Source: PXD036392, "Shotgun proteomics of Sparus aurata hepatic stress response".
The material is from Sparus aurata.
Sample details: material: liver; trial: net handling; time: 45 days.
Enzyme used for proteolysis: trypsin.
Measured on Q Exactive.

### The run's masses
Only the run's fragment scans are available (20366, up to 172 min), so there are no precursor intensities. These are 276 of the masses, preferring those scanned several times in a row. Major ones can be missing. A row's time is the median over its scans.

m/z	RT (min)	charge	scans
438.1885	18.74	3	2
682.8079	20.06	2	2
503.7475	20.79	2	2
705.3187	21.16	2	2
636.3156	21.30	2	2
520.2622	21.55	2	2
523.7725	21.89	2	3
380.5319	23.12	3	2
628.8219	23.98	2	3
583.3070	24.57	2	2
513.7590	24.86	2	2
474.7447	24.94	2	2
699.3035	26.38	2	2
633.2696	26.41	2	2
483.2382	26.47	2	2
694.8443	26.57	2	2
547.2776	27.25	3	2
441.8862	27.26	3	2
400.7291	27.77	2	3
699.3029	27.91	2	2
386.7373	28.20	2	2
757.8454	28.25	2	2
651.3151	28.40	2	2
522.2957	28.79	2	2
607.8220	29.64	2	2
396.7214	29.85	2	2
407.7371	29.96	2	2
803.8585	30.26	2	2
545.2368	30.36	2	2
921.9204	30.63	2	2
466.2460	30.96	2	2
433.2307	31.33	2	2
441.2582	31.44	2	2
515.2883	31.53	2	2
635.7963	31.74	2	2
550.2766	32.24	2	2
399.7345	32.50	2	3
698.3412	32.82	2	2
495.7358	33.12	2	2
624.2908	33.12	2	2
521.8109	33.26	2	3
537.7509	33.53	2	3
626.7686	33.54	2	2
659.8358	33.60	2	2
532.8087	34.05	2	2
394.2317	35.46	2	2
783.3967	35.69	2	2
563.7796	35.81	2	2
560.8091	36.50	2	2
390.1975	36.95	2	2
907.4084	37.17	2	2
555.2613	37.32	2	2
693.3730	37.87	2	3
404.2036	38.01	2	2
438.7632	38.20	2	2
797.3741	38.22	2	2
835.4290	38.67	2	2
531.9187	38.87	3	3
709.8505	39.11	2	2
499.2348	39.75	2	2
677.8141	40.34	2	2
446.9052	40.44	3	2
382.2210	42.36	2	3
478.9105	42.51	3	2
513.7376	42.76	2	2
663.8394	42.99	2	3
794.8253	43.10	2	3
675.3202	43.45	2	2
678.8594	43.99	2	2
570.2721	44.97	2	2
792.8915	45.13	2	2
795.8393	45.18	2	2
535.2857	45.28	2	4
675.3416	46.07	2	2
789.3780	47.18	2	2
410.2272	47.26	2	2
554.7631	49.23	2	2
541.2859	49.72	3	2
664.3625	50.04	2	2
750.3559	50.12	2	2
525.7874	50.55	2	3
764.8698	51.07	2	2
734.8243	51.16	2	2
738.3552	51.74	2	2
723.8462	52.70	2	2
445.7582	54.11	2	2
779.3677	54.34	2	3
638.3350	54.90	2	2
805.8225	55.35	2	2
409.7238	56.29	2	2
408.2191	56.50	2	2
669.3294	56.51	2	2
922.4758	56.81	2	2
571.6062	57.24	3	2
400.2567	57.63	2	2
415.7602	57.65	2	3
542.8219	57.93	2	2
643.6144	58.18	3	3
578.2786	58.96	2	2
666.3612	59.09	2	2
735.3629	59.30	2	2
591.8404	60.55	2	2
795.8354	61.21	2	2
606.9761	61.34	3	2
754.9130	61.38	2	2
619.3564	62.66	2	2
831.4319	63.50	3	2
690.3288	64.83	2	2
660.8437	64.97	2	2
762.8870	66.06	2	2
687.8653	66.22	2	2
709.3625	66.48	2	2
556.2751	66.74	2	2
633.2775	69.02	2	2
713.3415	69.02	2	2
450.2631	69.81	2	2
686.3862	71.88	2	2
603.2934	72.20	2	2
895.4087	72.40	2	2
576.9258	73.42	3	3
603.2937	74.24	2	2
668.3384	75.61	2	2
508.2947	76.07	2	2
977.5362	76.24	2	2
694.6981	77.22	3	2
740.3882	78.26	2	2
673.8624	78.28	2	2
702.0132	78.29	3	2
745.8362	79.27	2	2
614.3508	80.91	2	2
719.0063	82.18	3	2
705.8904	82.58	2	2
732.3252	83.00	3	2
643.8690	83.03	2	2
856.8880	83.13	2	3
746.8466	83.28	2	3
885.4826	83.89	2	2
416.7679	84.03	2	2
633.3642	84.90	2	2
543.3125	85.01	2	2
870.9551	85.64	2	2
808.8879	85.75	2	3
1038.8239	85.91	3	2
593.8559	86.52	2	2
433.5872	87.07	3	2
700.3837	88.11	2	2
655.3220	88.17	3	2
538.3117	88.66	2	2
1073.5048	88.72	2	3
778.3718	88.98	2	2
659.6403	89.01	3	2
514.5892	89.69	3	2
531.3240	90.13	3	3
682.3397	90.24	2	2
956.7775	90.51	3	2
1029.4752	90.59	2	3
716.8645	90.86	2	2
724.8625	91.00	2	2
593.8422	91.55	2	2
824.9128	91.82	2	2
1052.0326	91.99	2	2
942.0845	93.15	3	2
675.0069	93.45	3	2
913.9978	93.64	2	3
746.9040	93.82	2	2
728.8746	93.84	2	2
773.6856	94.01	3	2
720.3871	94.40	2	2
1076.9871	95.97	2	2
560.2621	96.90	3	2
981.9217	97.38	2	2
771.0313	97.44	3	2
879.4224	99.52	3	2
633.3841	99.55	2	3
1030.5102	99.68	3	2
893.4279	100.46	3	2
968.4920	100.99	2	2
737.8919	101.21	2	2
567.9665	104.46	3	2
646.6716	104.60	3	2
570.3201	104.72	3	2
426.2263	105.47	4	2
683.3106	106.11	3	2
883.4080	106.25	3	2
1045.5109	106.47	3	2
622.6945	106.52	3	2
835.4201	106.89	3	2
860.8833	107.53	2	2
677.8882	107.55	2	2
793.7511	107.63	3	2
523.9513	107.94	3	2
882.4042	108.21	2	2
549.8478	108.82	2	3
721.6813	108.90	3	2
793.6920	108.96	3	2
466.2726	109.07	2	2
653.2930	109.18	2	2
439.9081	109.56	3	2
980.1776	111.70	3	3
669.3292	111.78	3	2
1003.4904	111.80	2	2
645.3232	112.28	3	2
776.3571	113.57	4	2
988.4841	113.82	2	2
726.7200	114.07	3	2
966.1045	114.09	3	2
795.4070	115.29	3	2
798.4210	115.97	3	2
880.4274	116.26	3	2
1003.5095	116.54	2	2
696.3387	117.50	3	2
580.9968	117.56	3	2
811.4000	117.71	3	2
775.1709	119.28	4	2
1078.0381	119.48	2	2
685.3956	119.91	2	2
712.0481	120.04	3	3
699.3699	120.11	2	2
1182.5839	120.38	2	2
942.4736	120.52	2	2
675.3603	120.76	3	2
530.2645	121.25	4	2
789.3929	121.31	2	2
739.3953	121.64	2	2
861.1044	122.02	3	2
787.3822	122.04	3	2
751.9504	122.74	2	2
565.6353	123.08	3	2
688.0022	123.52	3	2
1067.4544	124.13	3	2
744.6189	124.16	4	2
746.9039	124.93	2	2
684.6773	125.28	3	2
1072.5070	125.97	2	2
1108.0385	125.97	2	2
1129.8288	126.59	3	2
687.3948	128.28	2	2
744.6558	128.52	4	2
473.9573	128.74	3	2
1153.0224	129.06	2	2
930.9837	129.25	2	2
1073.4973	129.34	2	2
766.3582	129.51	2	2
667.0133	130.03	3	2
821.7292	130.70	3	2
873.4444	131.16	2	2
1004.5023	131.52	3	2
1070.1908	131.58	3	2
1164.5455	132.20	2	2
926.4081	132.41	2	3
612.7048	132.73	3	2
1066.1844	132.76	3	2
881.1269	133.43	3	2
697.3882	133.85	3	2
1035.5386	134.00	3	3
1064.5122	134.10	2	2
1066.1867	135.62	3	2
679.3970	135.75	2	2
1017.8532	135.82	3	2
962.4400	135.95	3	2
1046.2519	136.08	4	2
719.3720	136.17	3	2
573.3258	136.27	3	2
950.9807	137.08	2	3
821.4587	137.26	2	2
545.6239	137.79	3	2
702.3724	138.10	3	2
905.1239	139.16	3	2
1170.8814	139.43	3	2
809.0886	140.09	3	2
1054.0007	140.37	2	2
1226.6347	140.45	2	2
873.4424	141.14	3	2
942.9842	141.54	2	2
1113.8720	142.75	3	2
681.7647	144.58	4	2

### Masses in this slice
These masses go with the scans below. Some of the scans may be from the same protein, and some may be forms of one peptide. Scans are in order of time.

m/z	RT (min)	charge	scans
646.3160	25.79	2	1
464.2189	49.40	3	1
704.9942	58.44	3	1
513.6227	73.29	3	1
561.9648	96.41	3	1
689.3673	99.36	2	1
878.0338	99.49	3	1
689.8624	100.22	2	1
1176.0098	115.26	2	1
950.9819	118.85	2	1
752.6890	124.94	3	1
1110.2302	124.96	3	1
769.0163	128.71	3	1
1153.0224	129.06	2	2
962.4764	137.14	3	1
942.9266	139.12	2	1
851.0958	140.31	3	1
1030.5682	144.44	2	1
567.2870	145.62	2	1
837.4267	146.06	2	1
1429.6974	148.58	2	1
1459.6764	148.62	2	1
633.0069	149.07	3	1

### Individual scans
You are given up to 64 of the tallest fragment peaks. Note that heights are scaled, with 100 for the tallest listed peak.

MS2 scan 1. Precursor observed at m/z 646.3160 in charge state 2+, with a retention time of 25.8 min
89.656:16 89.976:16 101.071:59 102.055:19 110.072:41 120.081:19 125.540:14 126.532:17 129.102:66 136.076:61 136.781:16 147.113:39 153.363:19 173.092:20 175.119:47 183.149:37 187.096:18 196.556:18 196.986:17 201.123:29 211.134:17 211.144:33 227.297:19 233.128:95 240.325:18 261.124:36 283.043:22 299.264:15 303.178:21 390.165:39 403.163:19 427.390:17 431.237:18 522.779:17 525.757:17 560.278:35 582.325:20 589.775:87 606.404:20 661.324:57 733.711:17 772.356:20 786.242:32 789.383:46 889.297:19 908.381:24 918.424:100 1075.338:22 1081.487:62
Candidate peptides:
1. IPYEQTEQQR, 0.99
Protein: phosphatidate phosphatase (LPIN3, A0A671XT26)
Annotation:
- y7, 918.424
- int(PY-CO), 233.128
- y9++, 589.775
- y8, 1081.487
- imm. Y, 136.076
- imm. Q, 101.071
- y5, 661.324
- y1, 175.119
- y6, 789.383
- int(PYE), 390.165
- a2, 183.149
- int(PY), 261.124
- y4, 560.278
- b2, 211.144
- y2, 303.178
- y6-NH3, 772.356
- imm. E, 102.055
- y3, 431.237

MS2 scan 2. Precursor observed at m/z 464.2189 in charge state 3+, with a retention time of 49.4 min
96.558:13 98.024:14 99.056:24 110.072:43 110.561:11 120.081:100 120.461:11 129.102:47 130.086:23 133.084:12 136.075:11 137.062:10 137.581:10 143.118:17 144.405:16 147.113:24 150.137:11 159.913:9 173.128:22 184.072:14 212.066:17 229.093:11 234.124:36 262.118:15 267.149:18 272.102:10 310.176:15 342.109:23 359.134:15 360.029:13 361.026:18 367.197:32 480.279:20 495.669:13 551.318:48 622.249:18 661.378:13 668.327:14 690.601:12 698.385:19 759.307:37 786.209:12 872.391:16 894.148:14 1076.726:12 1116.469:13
Candidate peptides:
1. GSINFLHADC(cam)EK, 0.90
Protein: Endoplasmic reticulum protein 44 (ERP44, A0A671UG09)
Annotation:
- imm. F, 120.081
- y1-H2O, 129.102
- imm. H, 110.072
- y6, 759.307
- y1, 147.113
- y1-NH3, 130.086
- y5, 622.249
- y7, 872.391
- y9-NH3, 1116.469

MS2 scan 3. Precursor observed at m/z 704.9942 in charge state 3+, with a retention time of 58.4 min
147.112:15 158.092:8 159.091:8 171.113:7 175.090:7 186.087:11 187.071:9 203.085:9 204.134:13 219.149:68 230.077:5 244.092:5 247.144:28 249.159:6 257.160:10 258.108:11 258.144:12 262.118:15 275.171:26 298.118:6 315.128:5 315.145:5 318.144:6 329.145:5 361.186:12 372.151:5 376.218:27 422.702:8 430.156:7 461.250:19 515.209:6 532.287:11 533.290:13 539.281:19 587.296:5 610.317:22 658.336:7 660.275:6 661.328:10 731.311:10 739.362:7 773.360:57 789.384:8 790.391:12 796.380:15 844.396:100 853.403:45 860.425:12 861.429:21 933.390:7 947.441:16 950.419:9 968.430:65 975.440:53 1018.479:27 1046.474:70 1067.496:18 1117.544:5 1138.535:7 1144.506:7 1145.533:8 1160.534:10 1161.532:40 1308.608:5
Candidate peptides:
1. IMRGEADAMAVDGGEAYTAGK, 0.99
Protein: Serotransferrin (Tf, F2YLA1)
Annotation:
- b8, 844.396
- b10, 1046.474
- y10, 968.430
- b7, 773.360
- b9, 975.440
- y9, 853.403
- y4, 376.218
- a10, 1018.479
- y3, 275.171
- y6, 610.317
- y5, 539.281
- y11, 1067.496
- a9, 947.441
- y8, 796.380
- y1, 147.112
- y2, 204.134
- y3-NH3, 258.144
- int(GEA), 258.108
- y3-H2O, 257.160
- int(AM), 203.085
- int(GE), 187.071
- y10-H2O, 950.419
- b8++, 422.702
- b11, 1145.533
- int(AV), 171.113
- int(AM-CO), 175.090
- y12, 1138.535
- b6, 658.336
- y7, 739.362
- int(GGEA), 315.128
- int(VDGG), 329.145
- int(DGG), 230.077
- b5, 587.296
- a11, 1117.544
- int(GGE), 244.092
Looks chimeric with: VFNADAQEAWQK, charge 2, m/z 703.84; its peaks: b2 247.144, b3 361.186, y3 461.250, y4 532.287, y5 661.328, y6 789.384, y7 860.425, y10 1160.534

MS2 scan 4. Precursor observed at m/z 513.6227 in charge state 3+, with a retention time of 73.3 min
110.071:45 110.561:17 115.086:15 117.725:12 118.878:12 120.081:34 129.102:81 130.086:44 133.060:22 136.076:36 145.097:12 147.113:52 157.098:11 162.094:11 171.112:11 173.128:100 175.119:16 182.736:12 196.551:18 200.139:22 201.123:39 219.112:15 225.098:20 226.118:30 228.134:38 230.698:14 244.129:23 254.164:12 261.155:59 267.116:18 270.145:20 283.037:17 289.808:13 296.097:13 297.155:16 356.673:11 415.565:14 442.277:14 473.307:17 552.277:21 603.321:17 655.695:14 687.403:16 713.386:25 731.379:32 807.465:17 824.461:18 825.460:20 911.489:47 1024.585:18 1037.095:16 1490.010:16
Candidate peptides:
1. ISSLNLSHVDLVNK, 0.99
Protein: Glycine N-acyltransferase-like protein (LOC115596305, A0A671YNK0)
Annotation:
- a2, 173.128
- y1-H2O, 129.102
- y2, 261.155
- y1, 147.113
- y8, 911.489
- imm. H, 110.071
- y1-NH3, 130.086
- b2, 201.123
- int(LN), 228.134
- y13++, 713.386
- y2-NH3, 244.129
- int(LN-CO), 200.139
- int(SH), 225.098
- b3-H2O, 270.145
- y7, 824.461
- y9, 1024.585
- y4, 473.307
- y6, 687.403

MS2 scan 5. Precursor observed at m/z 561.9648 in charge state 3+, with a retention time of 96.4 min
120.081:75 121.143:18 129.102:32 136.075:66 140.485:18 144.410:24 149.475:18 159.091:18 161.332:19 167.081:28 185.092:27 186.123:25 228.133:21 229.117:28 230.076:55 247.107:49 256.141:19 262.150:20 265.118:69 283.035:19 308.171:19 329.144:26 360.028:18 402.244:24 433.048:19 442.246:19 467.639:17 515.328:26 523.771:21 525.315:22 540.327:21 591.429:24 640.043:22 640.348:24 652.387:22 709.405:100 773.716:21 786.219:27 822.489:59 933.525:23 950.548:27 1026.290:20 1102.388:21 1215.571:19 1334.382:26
Candidate peptides:
1. EYLDNVQLGHILNR, 0.99
Protein: ATP-binding cassette sub-family D member 3 (ABCD3, A0A671Y0Z1)
Annotation:
- y6, 709.405
- a2, 265.118
- imm. Y, 136.075
- y7, 822.489
- y8, 950.548
- y4, 515.328
- int(DNV), 329.144
- y3, 402.244
- y8-NH3, 933.525
- y9++, 525.315
- y5, 652.387
- int(LGH), 308.171

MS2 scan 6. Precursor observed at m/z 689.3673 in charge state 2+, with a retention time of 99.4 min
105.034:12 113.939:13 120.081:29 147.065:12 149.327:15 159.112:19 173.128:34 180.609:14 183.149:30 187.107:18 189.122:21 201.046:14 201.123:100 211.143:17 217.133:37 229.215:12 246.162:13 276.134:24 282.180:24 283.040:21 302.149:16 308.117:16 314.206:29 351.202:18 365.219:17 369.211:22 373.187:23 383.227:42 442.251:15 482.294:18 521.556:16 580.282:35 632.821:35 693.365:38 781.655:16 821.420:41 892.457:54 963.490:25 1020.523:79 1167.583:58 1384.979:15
Candidate peptides:
1. LPFGAAQIGNSFR, 0.99
Protein: Glycine--tRNA ligase (GARS1, A0A671WF47)
Annotation:
- y10, 1020.523
- y11, 1167.583
- y8, 892.457
- y7, 821.420
- y6, 693.365
- y5, 580.282
- y12++, 632.821
- a2, 183.149
- imm. F, 120.081
- y9, 963.490
- int(FGA), 276.134
- int(PFGA), 373.187
- b2, 211.143
- int(PFG), 302.149

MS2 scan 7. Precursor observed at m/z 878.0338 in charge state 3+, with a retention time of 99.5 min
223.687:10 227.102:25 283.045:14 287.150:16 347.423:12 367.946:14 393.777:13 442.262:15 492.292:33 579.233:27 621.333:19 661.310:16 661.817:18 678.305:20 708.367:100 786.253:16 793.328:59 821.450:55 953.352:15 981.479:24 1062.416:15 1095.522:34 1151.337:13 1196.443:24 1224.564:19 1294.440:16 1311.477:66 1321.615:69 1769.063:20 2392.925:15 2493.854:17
Candidate peptides:
1. FRC(cam)DVDC(cam)QDDPENC(cam)ISEGLFR, 0.99
Protein: Alpha-galactosidase (NAGA, A0A671TUY4)
Annotation:
- y6, 708.367
- y11, 1321.615
- b10, 1311.477
- b6, 793.328
- y7, 821.450
- y9, 1095.522
- y4, 492.292
- b4, 579.233
- int(PE), 227.102
- y8, 981.479
- b9, 1196.443
- b5, 678.305
- y10, 1224.564
- y5, 621.333
- y11++ M+1, 661.817
- y11++, 661.310
- b10-NH3, 1294.440
- b2-NH3, 287.150
- b7, 953.352

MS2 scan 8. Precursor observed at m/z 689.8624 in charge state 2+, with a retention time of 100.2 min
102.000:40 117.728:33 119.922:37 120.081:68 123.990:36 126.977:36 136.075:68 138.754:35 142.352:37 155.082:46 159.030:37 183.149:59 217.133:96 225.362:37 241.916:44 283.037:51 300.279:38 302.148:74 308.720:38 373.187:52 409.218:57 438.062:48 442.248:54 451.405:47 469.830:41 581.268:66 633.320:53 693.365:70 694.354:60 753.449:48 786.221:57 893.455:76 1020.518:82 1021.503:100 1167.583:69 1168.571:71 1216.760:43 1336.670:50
Compared with scan 6, this peptide measures about 0.99 Da heavier. Moved by the same mass: scan 6's y5 to 581.268, y6 to 694.354, y8 to 893.455, y10 to 1021.503, y11 to 1168.571.
Candidate peptides:
1. LPFGAAQIGN(deam)SFR, 0.98
Protein: Glycine--tRNA ligase (GARS1, A0A671WF47)
Annotation:
- y10, 1021.503
- y8, 893.455
- int(PFG), 302.148
- y11, 1168.571
- imm. F, 120.081
- y5, 581.268
- y6, 694.354
- a2, 183.149
- y3, 409.218
- y12++, 633.320
- int(PFGA), 373.187

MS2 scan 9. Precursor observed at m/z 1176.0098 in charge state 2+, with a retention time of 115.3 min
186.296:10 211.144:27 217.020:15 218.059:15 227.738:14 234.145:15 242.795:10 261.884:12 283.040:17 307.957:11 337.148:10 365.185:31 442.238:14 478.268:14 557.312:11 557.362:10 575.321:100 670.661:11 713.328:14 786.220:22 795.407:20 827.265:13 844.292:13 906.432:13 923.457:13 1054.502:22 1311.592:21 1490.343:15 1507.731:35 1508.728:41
Candidate peptides:
1. FDGC(cam)YSNPVEQMQGYPLMSK, 0.90
Protein: Alpha-galactosidase (NAGA, A0A671TUY4)
Annotation:
- y5, 575.321
- y13 M+1, 1508.728
- y13, 1507.731
- y3, 365.185
- int(PL), 211.144
- y9, 1054.502
- y11, 1311.592
- y7, 795.407
- int(GC(cam)), 218.059
- y2, 234.145
- y4, 478.268
- int(PVEQMQ), 713.328
- b7, 844.292
- y8, 923.457
- b7-NH3, 827.265
- y8-NH3, 906.432
- y5-H2O, 557.312

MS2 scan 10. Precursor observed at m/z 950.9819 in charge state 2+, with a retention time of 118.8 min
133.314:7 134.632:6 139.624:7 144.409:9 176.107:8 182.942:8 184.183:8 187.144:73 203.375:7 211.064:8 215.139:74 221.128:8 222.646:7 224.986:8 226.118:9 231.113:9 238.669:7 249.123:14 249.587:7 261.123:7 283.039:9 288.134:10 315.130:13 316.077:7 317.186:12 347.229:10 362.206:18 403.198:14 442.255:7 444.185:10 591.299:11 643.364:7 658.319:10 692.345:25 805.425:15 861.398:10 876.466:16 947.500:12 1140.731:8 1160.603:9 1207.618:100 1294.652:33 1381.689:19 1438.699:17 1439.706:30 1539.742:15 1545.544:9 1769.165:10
Candidate peptides:
1. TLFTGSSPYAALTDEVTK, 0.99
Protein: Transmembrane protein 38B (TMEM38B, A0A671VDZ8)
Annotation:
- y11, 1207.618
- b2, 215.139
- a2, 187.144
- y12, 1294.652
- y14 M+1, 1439.706
- y6, 692.345
- y13, 1381.689
- b3, 362.206
- y14, 1438.699
- y8, 876.466
- y15, 1539.742
- y7, 805.425
- int(FT), 249.123
- int(PYAA), 403.198
- y9, 947.500
- y5, 591.299
- y3, 347.229
- int(FT-H2O), 231.113
- int(FT-CO), 221.128
- int(PY), 261.123

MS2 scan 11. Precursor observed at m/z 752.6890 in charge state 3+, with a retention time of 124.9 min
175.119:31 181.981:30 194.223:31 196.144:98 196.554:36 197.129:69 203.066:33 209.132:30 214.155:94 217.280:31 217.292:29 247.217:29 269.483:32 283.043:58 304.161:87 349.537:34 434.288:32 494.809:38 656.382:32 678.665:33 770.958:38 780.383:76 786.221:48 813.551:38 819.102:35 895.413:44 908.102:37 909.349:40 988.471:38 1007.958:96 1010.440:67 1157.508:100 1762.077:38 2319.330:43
Candidate peptides:
1. QLPFRGDDGIFDDSFIEER, 0.90
Protein: Sorting nexin 3 (SNX3, A0A671V4H4)
Annotation:
- y9, 1157.508
- y17++, 1007.958
- a2, 214.155
- y2, 304.161
- y6, 780.383
- y8, 1010.440
- y7, 895.413
- y1, 175.119

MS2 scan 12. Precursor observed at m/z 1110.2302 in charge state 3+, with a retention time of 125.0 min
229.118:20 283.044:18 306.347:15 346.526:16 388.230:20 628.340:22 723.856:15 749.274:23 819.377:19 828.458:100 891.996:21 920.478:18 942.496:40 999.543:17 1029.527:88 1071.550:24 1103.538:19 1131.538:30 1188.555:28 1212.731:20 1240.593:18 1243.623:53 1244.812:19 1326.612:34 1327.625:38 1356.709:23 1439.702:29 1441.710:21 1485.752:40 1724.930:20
Candidate peptides:
1. SKPQNLNDAYGPPSNFLEIDVSNPETIGVGR, 0.90
Protein: Sorting nexin 3 (SNX3, A0A671V4H4)
Annotation:
- y8, 828.458
- y10, 1029.527
- y12, 1243.623
- y14, 1485.752
- y9, 942.496
- b10, 1131.538
- b11, 1188.555
- y13, 1356.709
- int(ID), 229.118
- y4, 388.230
- a10, 1103.538

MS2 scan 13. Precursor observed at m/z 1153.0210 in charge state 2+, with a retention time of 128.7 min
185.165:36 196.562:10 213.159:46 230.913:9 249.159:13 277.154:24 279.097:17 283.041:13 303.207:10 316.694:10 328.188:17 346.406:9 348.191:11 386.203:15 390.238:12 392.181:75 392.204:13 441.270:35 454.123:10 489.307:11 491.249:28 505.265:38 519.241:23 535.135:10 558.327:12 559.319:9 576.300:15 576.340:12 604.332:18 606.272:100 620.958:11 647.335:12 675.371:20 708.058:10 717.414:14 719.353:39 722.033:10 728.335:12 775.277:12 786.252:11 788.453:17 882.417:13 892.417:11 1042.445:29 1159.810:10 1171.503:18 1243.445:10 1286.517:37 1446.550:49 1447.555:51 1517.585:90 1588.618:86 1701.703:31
Candidate peptides:
1. LVLDYLAAC(cam)DEC(cam)YISDQEK, 0.99
Protein: Glycine--tRNA ligase (GARS1, A0A671WF47)
Annotation:
- y5, 606.272
- y12, 1517.585
- y13, 1588.618
- int(LDY), 392.181
- y11 M+1, 1447.555
- y11, 1446.550
- b2, 213.159
- y6, 719.353
- int(LDYL), 505.265
- y10, 1286.517
- a2, 185.165
- b4, 441.270
- y14, 1701.703
- y8, 1042.445
- int(VLDY), 491.249
- int(YL), 277.154
- y4, 519.241
- b5, 604.332
- b7, 788.453
- int(DY), 279.097
- int(VLD), 328.188
- y3-H2O, 386.203
- b6, 717.414
- int(YL-CO), 249.159
- y7, 882.417
- a5, 576.340
- int(YLA), 348.191

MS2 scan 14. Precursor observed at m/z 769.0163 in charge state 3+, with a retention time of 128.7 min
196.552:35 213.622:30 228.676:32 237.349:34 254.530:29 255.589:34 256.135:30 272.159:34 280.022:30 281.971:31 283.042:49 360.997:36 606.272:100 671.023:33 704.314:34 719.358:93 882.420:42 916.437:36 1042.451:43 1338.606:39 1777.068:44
The same neutral mass as scan 13, at another charge and at about the same time. Shared peaks include that scan's y5, y6, y7 and y8.
Candidate peptides:
1. LVLDYLAAC(cam)DEC(cam)YISDQEK, 0.60
Protein: Glycine--tRNA ligase (GARS1, A0A671WF47), if the peptide is right
Annotation:
- y5, 606.272
- y6, 719.358
- y8, 1042.451
- y7, 882.420

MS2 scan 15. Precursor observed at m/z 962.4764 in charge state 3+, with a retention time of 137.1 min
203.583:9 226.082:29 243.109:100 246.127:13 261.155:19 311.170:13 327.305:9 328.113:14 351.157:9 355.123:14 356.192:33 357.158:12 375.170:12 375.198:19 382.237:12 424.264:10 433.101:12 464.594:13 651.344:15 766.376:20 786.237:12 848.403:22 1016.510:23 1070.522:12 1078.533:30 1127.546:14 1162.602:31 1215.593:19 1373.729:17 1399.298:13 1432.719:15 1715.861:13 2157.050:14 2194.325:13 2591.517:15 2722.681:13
Candidate peptides:
1. NQLTC(cam)LPDDLGNLSSLQHLDLYNNK, 0.90
Protein: Leucine-rich repeat-containing protein 59 (lrrc59, A0A671X8Q0)
Annotation:
- b2, 243.109
- b3, 356.192
- y19++, 1078.533
- b2-NH3, 226.082
- y8, 1016.510
- y6, 766.376
- y3, 375.198
- y2, 261.155
- y5, 651.344
- int(PDD), 328.113
- y9-NH3, 1127.546
- y15, 1715.861
- int(LTC(cam)), 375.170
- int(LTC(cam)-H2O), 357.158

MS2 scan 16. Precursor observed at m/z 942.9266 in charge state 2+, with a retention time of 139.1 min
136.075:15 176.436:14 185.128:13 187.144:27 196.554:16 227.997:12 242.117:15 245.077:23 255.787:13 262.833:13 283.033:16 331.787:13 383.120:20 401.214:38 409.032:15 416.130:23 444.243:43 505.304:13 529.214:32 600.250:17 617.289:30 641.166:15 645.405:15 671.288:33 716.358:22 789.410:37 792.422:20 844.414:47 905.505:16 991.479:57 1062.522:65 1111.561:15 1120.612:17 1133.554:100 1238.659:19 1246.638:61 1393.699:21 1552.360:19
Candidate peptides:
1. DDC(cam)TFLAAFGAVSEPER, 0.99
Protein: Endoplasmic reticulum protein 44 (ERP44, A0A671UG09)
Annotation:
- y11, 1133.554
- y10, 1062.522
- y12, 1246.638
- y9, 991.479
- y8, 844.414
- y3, 401.214
- y5, 617.289
- y6, 716.358
- y13, 1393.699
- int(LA), 185.128

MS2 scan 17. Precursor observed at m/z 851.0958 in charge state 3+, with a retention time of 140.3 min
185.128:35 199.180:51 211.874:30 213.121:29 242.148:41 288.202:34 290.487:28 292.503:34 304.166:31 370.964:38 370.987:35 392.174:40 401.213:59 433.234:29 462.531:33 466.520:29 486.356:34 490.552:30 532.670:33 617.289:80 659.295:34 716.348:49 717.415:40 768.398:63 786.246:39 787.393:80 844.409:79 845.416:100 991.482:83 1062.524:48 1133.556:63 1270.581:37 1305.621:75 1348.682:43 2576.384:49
Against scan 16, this peptide measures about 666.43 Da heavier. Shared peaks include that scan's y3, y5, y6, y8, y9, y10 and y11.
Candidate peptides:
1. VANILRDDC(cam)TFLAAFGAVSEPER, 0.90
Protein: Endoplasmic reticulum protein 44 (ERP44, A0A671UG09)
Annotation:
- parent-NH3+++, 845.416
- y9, 991.482
- y7, 787.393
- y5, 617.289
- y8, 844.409
- b11, 1305.621
- y11, 1133.556
- y3, 401.213
- y6, 716.348
- y10, 1062.524
- int(LA), 185.128

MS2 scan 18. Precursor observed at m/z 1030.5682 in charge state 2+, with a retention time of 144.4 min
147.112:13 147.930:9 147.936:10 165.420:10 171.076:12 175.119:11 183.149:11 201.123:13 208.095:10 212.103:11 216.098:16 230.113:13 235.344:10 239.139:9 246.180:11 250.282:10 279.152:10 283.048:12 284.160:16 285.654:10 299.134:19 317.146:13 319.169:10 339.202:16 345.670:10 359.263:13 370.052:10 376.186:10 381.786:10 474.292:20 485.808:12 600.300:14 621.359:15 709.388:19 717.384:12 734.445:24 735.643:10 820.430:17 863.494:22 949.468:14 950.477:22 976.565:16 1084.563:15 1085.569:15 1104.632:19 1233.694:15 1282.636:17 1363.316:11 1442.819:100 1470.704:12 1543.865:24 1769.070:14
Candidate peptides:
1. LSTSQTPLQQLELFDLVK, 0.99
Protein: carnitine O-palmitoyltransferase (CPT1A, A0A671XSC0)
Annotation:
- y12, 1442.819
- y6, 734.445
- y13, 1543.865
- y7, 863.494
- y4, 474.292
- int(TSQ-H2O), 299.134
- y9, 1104.632
- int(PLQQLE), 709.388
- b3-H2O, 284.160
- y8, 976.565
- int(SQ), 216.098
- int(PLQ), 339.202
- b10 M+1, 1085.569
- y5, 621.359
- b10, 1084.563
- b6-H2O, 600.300
- y1, 147.112
- int(QT), 230.113
- y3, 359.263
- int(TSQ), 317.146
- b2, 201.123
- int(QT-H2O), 212.103
- y2, 246.180
- int(LFD), 376.186

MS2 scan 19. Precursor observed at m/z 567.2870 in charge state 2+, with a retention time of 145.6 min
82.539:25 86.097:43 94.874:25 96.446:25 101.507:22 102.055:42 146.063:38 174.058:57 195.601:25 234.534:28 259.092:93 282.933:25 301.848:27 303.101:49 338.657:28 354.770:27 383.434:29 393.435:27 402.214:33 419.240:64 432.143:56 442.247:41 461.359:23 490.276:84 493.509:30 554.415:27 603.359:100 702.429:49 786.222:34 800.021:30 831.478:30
Candidate peptides:
1. (ac)-MEEVLAPFR, 0.99
Protein: a variant or close relative of Glycine--tRNA ligase (GARS1, A0A671WF47)
Annotation:
- y5, 603.359
- int(EE), 259.092
- y4, 490.276
- y3, 419.240
- b1, 174.058
- b3, 432.143
- b2, 303.101
- y6, 702.429
- imm. L/I, 86.097
- imm. E, 102.055
- a1, 146.063
- y3-NH3, 402.214
- y7, 831.478

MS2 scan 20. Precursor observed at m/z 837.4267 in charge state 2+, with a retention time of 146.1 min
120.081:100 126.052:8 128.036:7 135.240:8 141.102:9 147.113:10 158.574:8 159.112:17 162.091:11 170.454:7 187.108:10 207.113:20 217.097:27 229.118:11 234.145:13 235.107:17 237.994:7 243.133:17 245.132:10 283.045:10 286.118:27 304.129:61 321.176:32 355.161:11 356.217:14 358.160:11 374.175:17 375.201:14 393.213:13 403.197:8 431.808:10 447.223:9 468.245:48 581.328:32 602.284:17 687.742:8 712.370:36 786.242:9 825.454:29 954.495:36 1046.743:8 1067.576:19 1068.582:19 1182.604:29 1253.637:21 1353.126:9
Candidate peptides:
1. FSSVADLEIMLFSSK, 0.99
Protein: Glycine--tRNA ligase (GARS1, A0A671WF47)
Annotation:
- imm. F, 120.081
- b3-H2O, 304.129
- y4, 468.245
- y8, 954.495
- y6, 712.370
- y3, 321.176
- y5, 581.328
- y10, 1182.604
- y7, 825.454
- b2-H2O, 217.097
- y11, 1253.637
- a2, 207.113
- y9 M+1, 1068.582
- y9, 1067.576
- b2, 235.107
- int(SV-CO), 159.112
- int(EIM), 374.175
- int(LE), 243.133
- int(LEI), 356.217
- y2, 234.145
- int(DL), 229.118
- int(DLE), 358.160
- int(SV), 187.108
- y1, 147.113
- int(IM), 245.132
- b4-H2O, 403.197

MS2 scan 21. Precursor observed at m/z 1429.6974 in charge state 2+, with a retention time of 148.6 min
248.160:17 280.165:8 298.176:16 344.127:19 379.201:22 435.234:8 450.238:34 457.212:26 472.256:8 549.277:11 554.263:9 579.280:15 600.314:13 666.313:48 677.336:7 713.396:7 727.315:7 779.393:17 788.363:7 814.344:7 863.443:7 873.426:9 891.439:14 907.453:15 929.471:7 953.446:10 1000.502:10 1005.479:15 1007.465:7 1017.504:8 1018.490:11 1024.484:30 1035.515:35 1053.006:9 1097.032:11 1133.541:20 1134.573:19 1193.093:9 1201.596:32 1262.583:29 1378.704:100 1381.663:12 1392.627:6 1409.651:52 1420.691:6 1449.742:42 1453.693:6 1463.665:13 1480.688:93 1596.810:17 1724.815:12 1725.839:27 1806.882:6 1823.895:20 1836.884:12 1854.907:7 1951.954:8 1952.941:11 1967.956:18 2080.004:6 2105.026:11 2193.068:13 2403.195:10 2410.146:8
Candidate peptides:
1. C(pyrocam)SILPLSHNQEFAPFVQQLSEAMTK, 0.70
Protein: Glycine--tRNA ligase (GARS1, A0A671WF47), if the peptide is right
Annotation:
- y12, 1378.704
- b13, 1480.688
- b12, 1409.651
- y6, 666.313
- y13, 1449.742
- y9, 1035.515
- y4, 450.238
- y21++, 1201.596
- b11, 1262.583
- y15, 1725.839
- b4, 457.212
- y3, 379.201
- b16, 1823.895
- b10, 1133.541
- b3, 344.127
- y10, 1134.573
- y17, 1967.956
- y14, 1596.810
- y2, 248.160
- y7, 779.393
- int(PLS), 298.176
- b9, 1005.479
- y8, 907.453
- y5, 579.280
- b8, 891.439
- int(PFVQQ), 600.314
- b19, 2193.068
- b13-NH3, 1463.665
- y16-NH3, 1836.884
- b15, 1724.815
- a12, 1381.663
- y18, 2105.026
- b17 M+1, 1952.941
- y9-NH3, 1018.490
- int(PLSHN), 549.277
- b8-H2O, 873.426
- b5, 554.263
- y18++, 1053.006
- int(PFVQ), 472.256
- y9-H2O, 1017.504
- b17, 1951.954
- int(PLSH), 435.234
- int(PLS-H2O), 280.165
- int(PFVQQL), 713.396
- int(PLSHNQ), 677.336
- a8, 863.443
- b18, 2080.004
- parent-H2O++, 1420.691
- b12-NH3, 1392.627

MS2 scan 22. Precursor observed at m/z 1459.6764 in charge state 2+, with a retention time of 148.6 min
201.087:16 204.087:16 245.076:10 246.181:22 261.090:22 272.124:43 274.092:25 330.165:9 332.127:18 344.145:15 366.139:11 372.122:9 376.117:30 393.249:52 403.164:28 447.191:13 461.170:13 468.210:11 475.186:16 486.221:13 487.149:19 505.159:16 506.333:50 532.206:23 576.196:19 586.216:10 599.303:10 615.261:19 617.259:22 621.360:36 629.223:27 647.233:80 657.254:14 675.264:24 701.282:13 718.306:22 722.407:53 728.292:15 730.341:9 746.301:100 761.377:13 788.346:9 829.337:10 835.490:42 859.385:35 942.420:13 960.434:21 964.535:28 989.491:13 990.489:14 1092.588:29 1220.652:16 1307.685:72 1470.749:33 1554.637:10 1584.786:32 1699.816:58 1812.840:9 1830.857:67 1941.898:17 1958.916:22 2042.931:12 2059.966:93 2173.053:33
Candidate peptides:
1. AAEMEDVITQMDNYSQQELTDLFVK, 0.99
Protein: a variant or close relative of Glycine--tRNA ligase (GARS1, A0A671WF47)
Annotation:
- b7, 746.301
- y17, 2059.966
- b6, 647.233
- y11, 1307.685
- y15, 1830.857
- y14, 1699.816
- y6, 722.407
- y3, 393.249
- y4, 506.333
- b3, 272.124
- y7, 835.490
- y5, 621.360
- b8, 859.385
- y12, 1470.749
- y18, 2173.053
- y13, 1584.786
- int(MED), 376.117
- y9, 1092.588
- b4, 403.164
- y8, 964.535
- b6-H2O, 629.223
- b5, 532.206
- int(EM), 261.090
- a7, 718.306
- y2, 246.181
- y16, 1958.916
- b9, 960.434
- int(AEM), 332.127
- y16-NH3, 1941.898
- int(MEDV), 475.186
- y10, 1220.652
- int(EMED), 505.159
- int(AE), 201.087
- int(EDV), 344.145
- b7-H2O, 728.292
- b9-H2O, 942.420
- int(AEME), 461.170
- y17-NH3, 2042.931
- int(ED), 245.076
- y15-H2O, 1812.840
- int(LTD), 330.165

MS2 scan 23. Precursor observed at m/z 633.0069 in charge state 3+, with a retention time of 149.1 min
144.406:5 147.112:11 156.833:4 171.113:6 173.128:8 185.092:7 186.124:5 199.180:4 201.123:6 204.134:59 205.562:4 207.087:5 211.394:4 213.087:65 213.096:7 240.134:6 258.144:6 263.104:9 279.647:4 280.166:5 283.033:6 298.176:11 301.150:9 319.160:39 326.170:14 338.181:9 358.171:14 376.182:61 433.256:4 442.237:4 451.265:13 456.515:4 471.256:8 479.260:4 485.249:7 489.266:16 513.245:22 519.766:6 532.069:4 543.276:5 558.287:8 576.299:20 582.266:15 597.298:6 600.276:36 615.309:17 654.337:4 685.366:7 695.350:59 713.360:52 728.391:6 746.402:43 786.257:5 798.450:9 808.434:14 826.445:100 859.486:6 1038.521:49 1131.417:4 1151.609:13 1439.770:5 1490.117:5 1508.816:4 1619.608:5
Candidate peptides:
1. DFIHSLLPDILGSIGN(deam)GK, 0.99
Protein: Histamine N-methyltransferase (hnmt, A0A671XNE4)
Annotation:
- b7, 826.445
- int(PD), 213.087
- b3, 376.182
- b6-H2O, 695.350
- y2, 204.134
- b6, 713.360
- b9, 1038.521
- y8, 746.402
- y3, 319.160
- b5, 600.276
- b4, 513.245
- y6, 576.299
- y7-H2O, 615.309
- y5, 489.266
- b5-H2O, 582.266
- b7-H2O, 808.434
- int(LPD), 326.170
- b3-H2O, 358.171
- b10, 1151.609
- int(IHSL), 451.265
- y1, 147.112
- a7, 798.450
- y3-H2O, 301.150
- int(IHS), 338.181
- b2, 263.104
- int(SL-CO), 173.128
- y6-H2O, 558.287
- int(PD-CO), 185.092
- a4, 485.249
- a6, 685.366
- y8-H2O, 728.391
- int(LG), 171.113
- int(LGS), 258.144
- y9, 859.486
- b9++, 519.766
- int(LGS-H2O), 240.134
- int(SL), 201.123
- y2-H2O, 186.124
- y6-H2O++, 279.647

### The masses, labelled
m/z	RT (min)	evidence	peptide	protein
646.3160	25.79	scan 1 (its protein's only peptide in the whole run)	IPYEQTEQQR	LPIN3 (rests on one peptide)
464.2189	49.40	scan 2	GSINFLHADC(cam)EK	ERP44
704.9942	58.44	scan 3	IMRGEADAMAVDGGEAYTAGK	Serotransferrin (F2YLA1)
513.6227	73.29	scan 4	ISSLNLSHVDLVNK	Glycine N-acyltransferase-like protein (A0A671YNK0)
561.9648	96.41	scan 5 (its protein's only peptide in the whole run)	EYLDNVQLGHILNR	ABCD3 (rests on one peptide)
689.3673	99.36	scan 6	LPFGAAQIGNSFR	GARS1
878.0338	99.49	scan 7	FRC(cam)DVDC(cam)QDDPENC(cam)ISEGLFR	NAGA
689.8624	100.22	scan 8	LPFGAAQIGN(deam)SFR	GARS1
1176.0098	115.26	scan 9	FDGC(cam)YSNPVEQMQGYPLMSK	NAGA
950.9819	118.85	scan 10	TLFTGSSPYAALTDEVTK	TMEM38B
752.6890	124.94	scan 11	QLPFRGDDGIFDDSFIEER	SNX3
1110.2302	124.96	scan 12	SKPQNLNDAYGPPSNFLEIDVSNPETIGVGR	SNX3
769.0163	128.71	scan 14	LVLDYLAAC(cam)DEC(cam)YISDQEK (uncertain)	GARS1, if the peptide is right
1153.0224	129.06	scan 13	LVLDYLAAC(cam)DEC(cam)YISDQEK	GARS1
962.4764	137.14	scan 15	NQLTC(cam)LPDDLGNLSSLQHLDLYNNK	lrrc59
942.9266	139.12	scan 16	DDC(cam)TFLAAFGAVSEPER	ERP44
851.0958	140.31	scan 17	VANILRDDC(cam)TFLAAFGAVSEPER	ERP44
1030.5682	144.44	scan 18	LSTSQTPLQQLELFDLVK	CPT1A
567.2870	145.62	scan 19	(ac)-MEEVLAPFR	a variant or close relative of GARS1
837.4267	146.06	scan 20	FSSVADLEIMLFSSK	GARS1
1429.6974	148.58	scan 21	C(pyrocam)SILPLSHNQEFAPFVQQLSEAMTK (uncertain)	GARS1, if the peptide is right
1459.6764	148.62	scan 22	AAEMEDVITQMDNYSQQELTDLFVK	a variant or close relative of GARS1
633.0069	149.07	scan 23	DFIHSLLPDILGSIGN(deam)GK	hnmt

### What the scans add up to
- Scans 2, 16 and 17: 3 peptides of Endoplasmic reticulum protein 44 (ERP44, A0A671UG09). These scans cover residues 182-204 and 293-304 of its 410 residues.
- Scans 6, 8, 13, 19, 20 and 22: 5 peptides of Glycine--tRNA ligase (GARS1, A0A671WF47) or of its close relatives. Scans 14 and 21 may belong here too.
- Scans 7 and 9: 2 peptides of Alpha-galactosidase (NAGA, A0A671TUY4). These scans cover residues 38-58 and 158-177 of its 436 residues.
- Scans 11 and 12: 2 peptides of Sorting nexin 3 (SNX3, A0A671V4H4). These scans cover residues 13-43 and 100-118 of its 162 residues.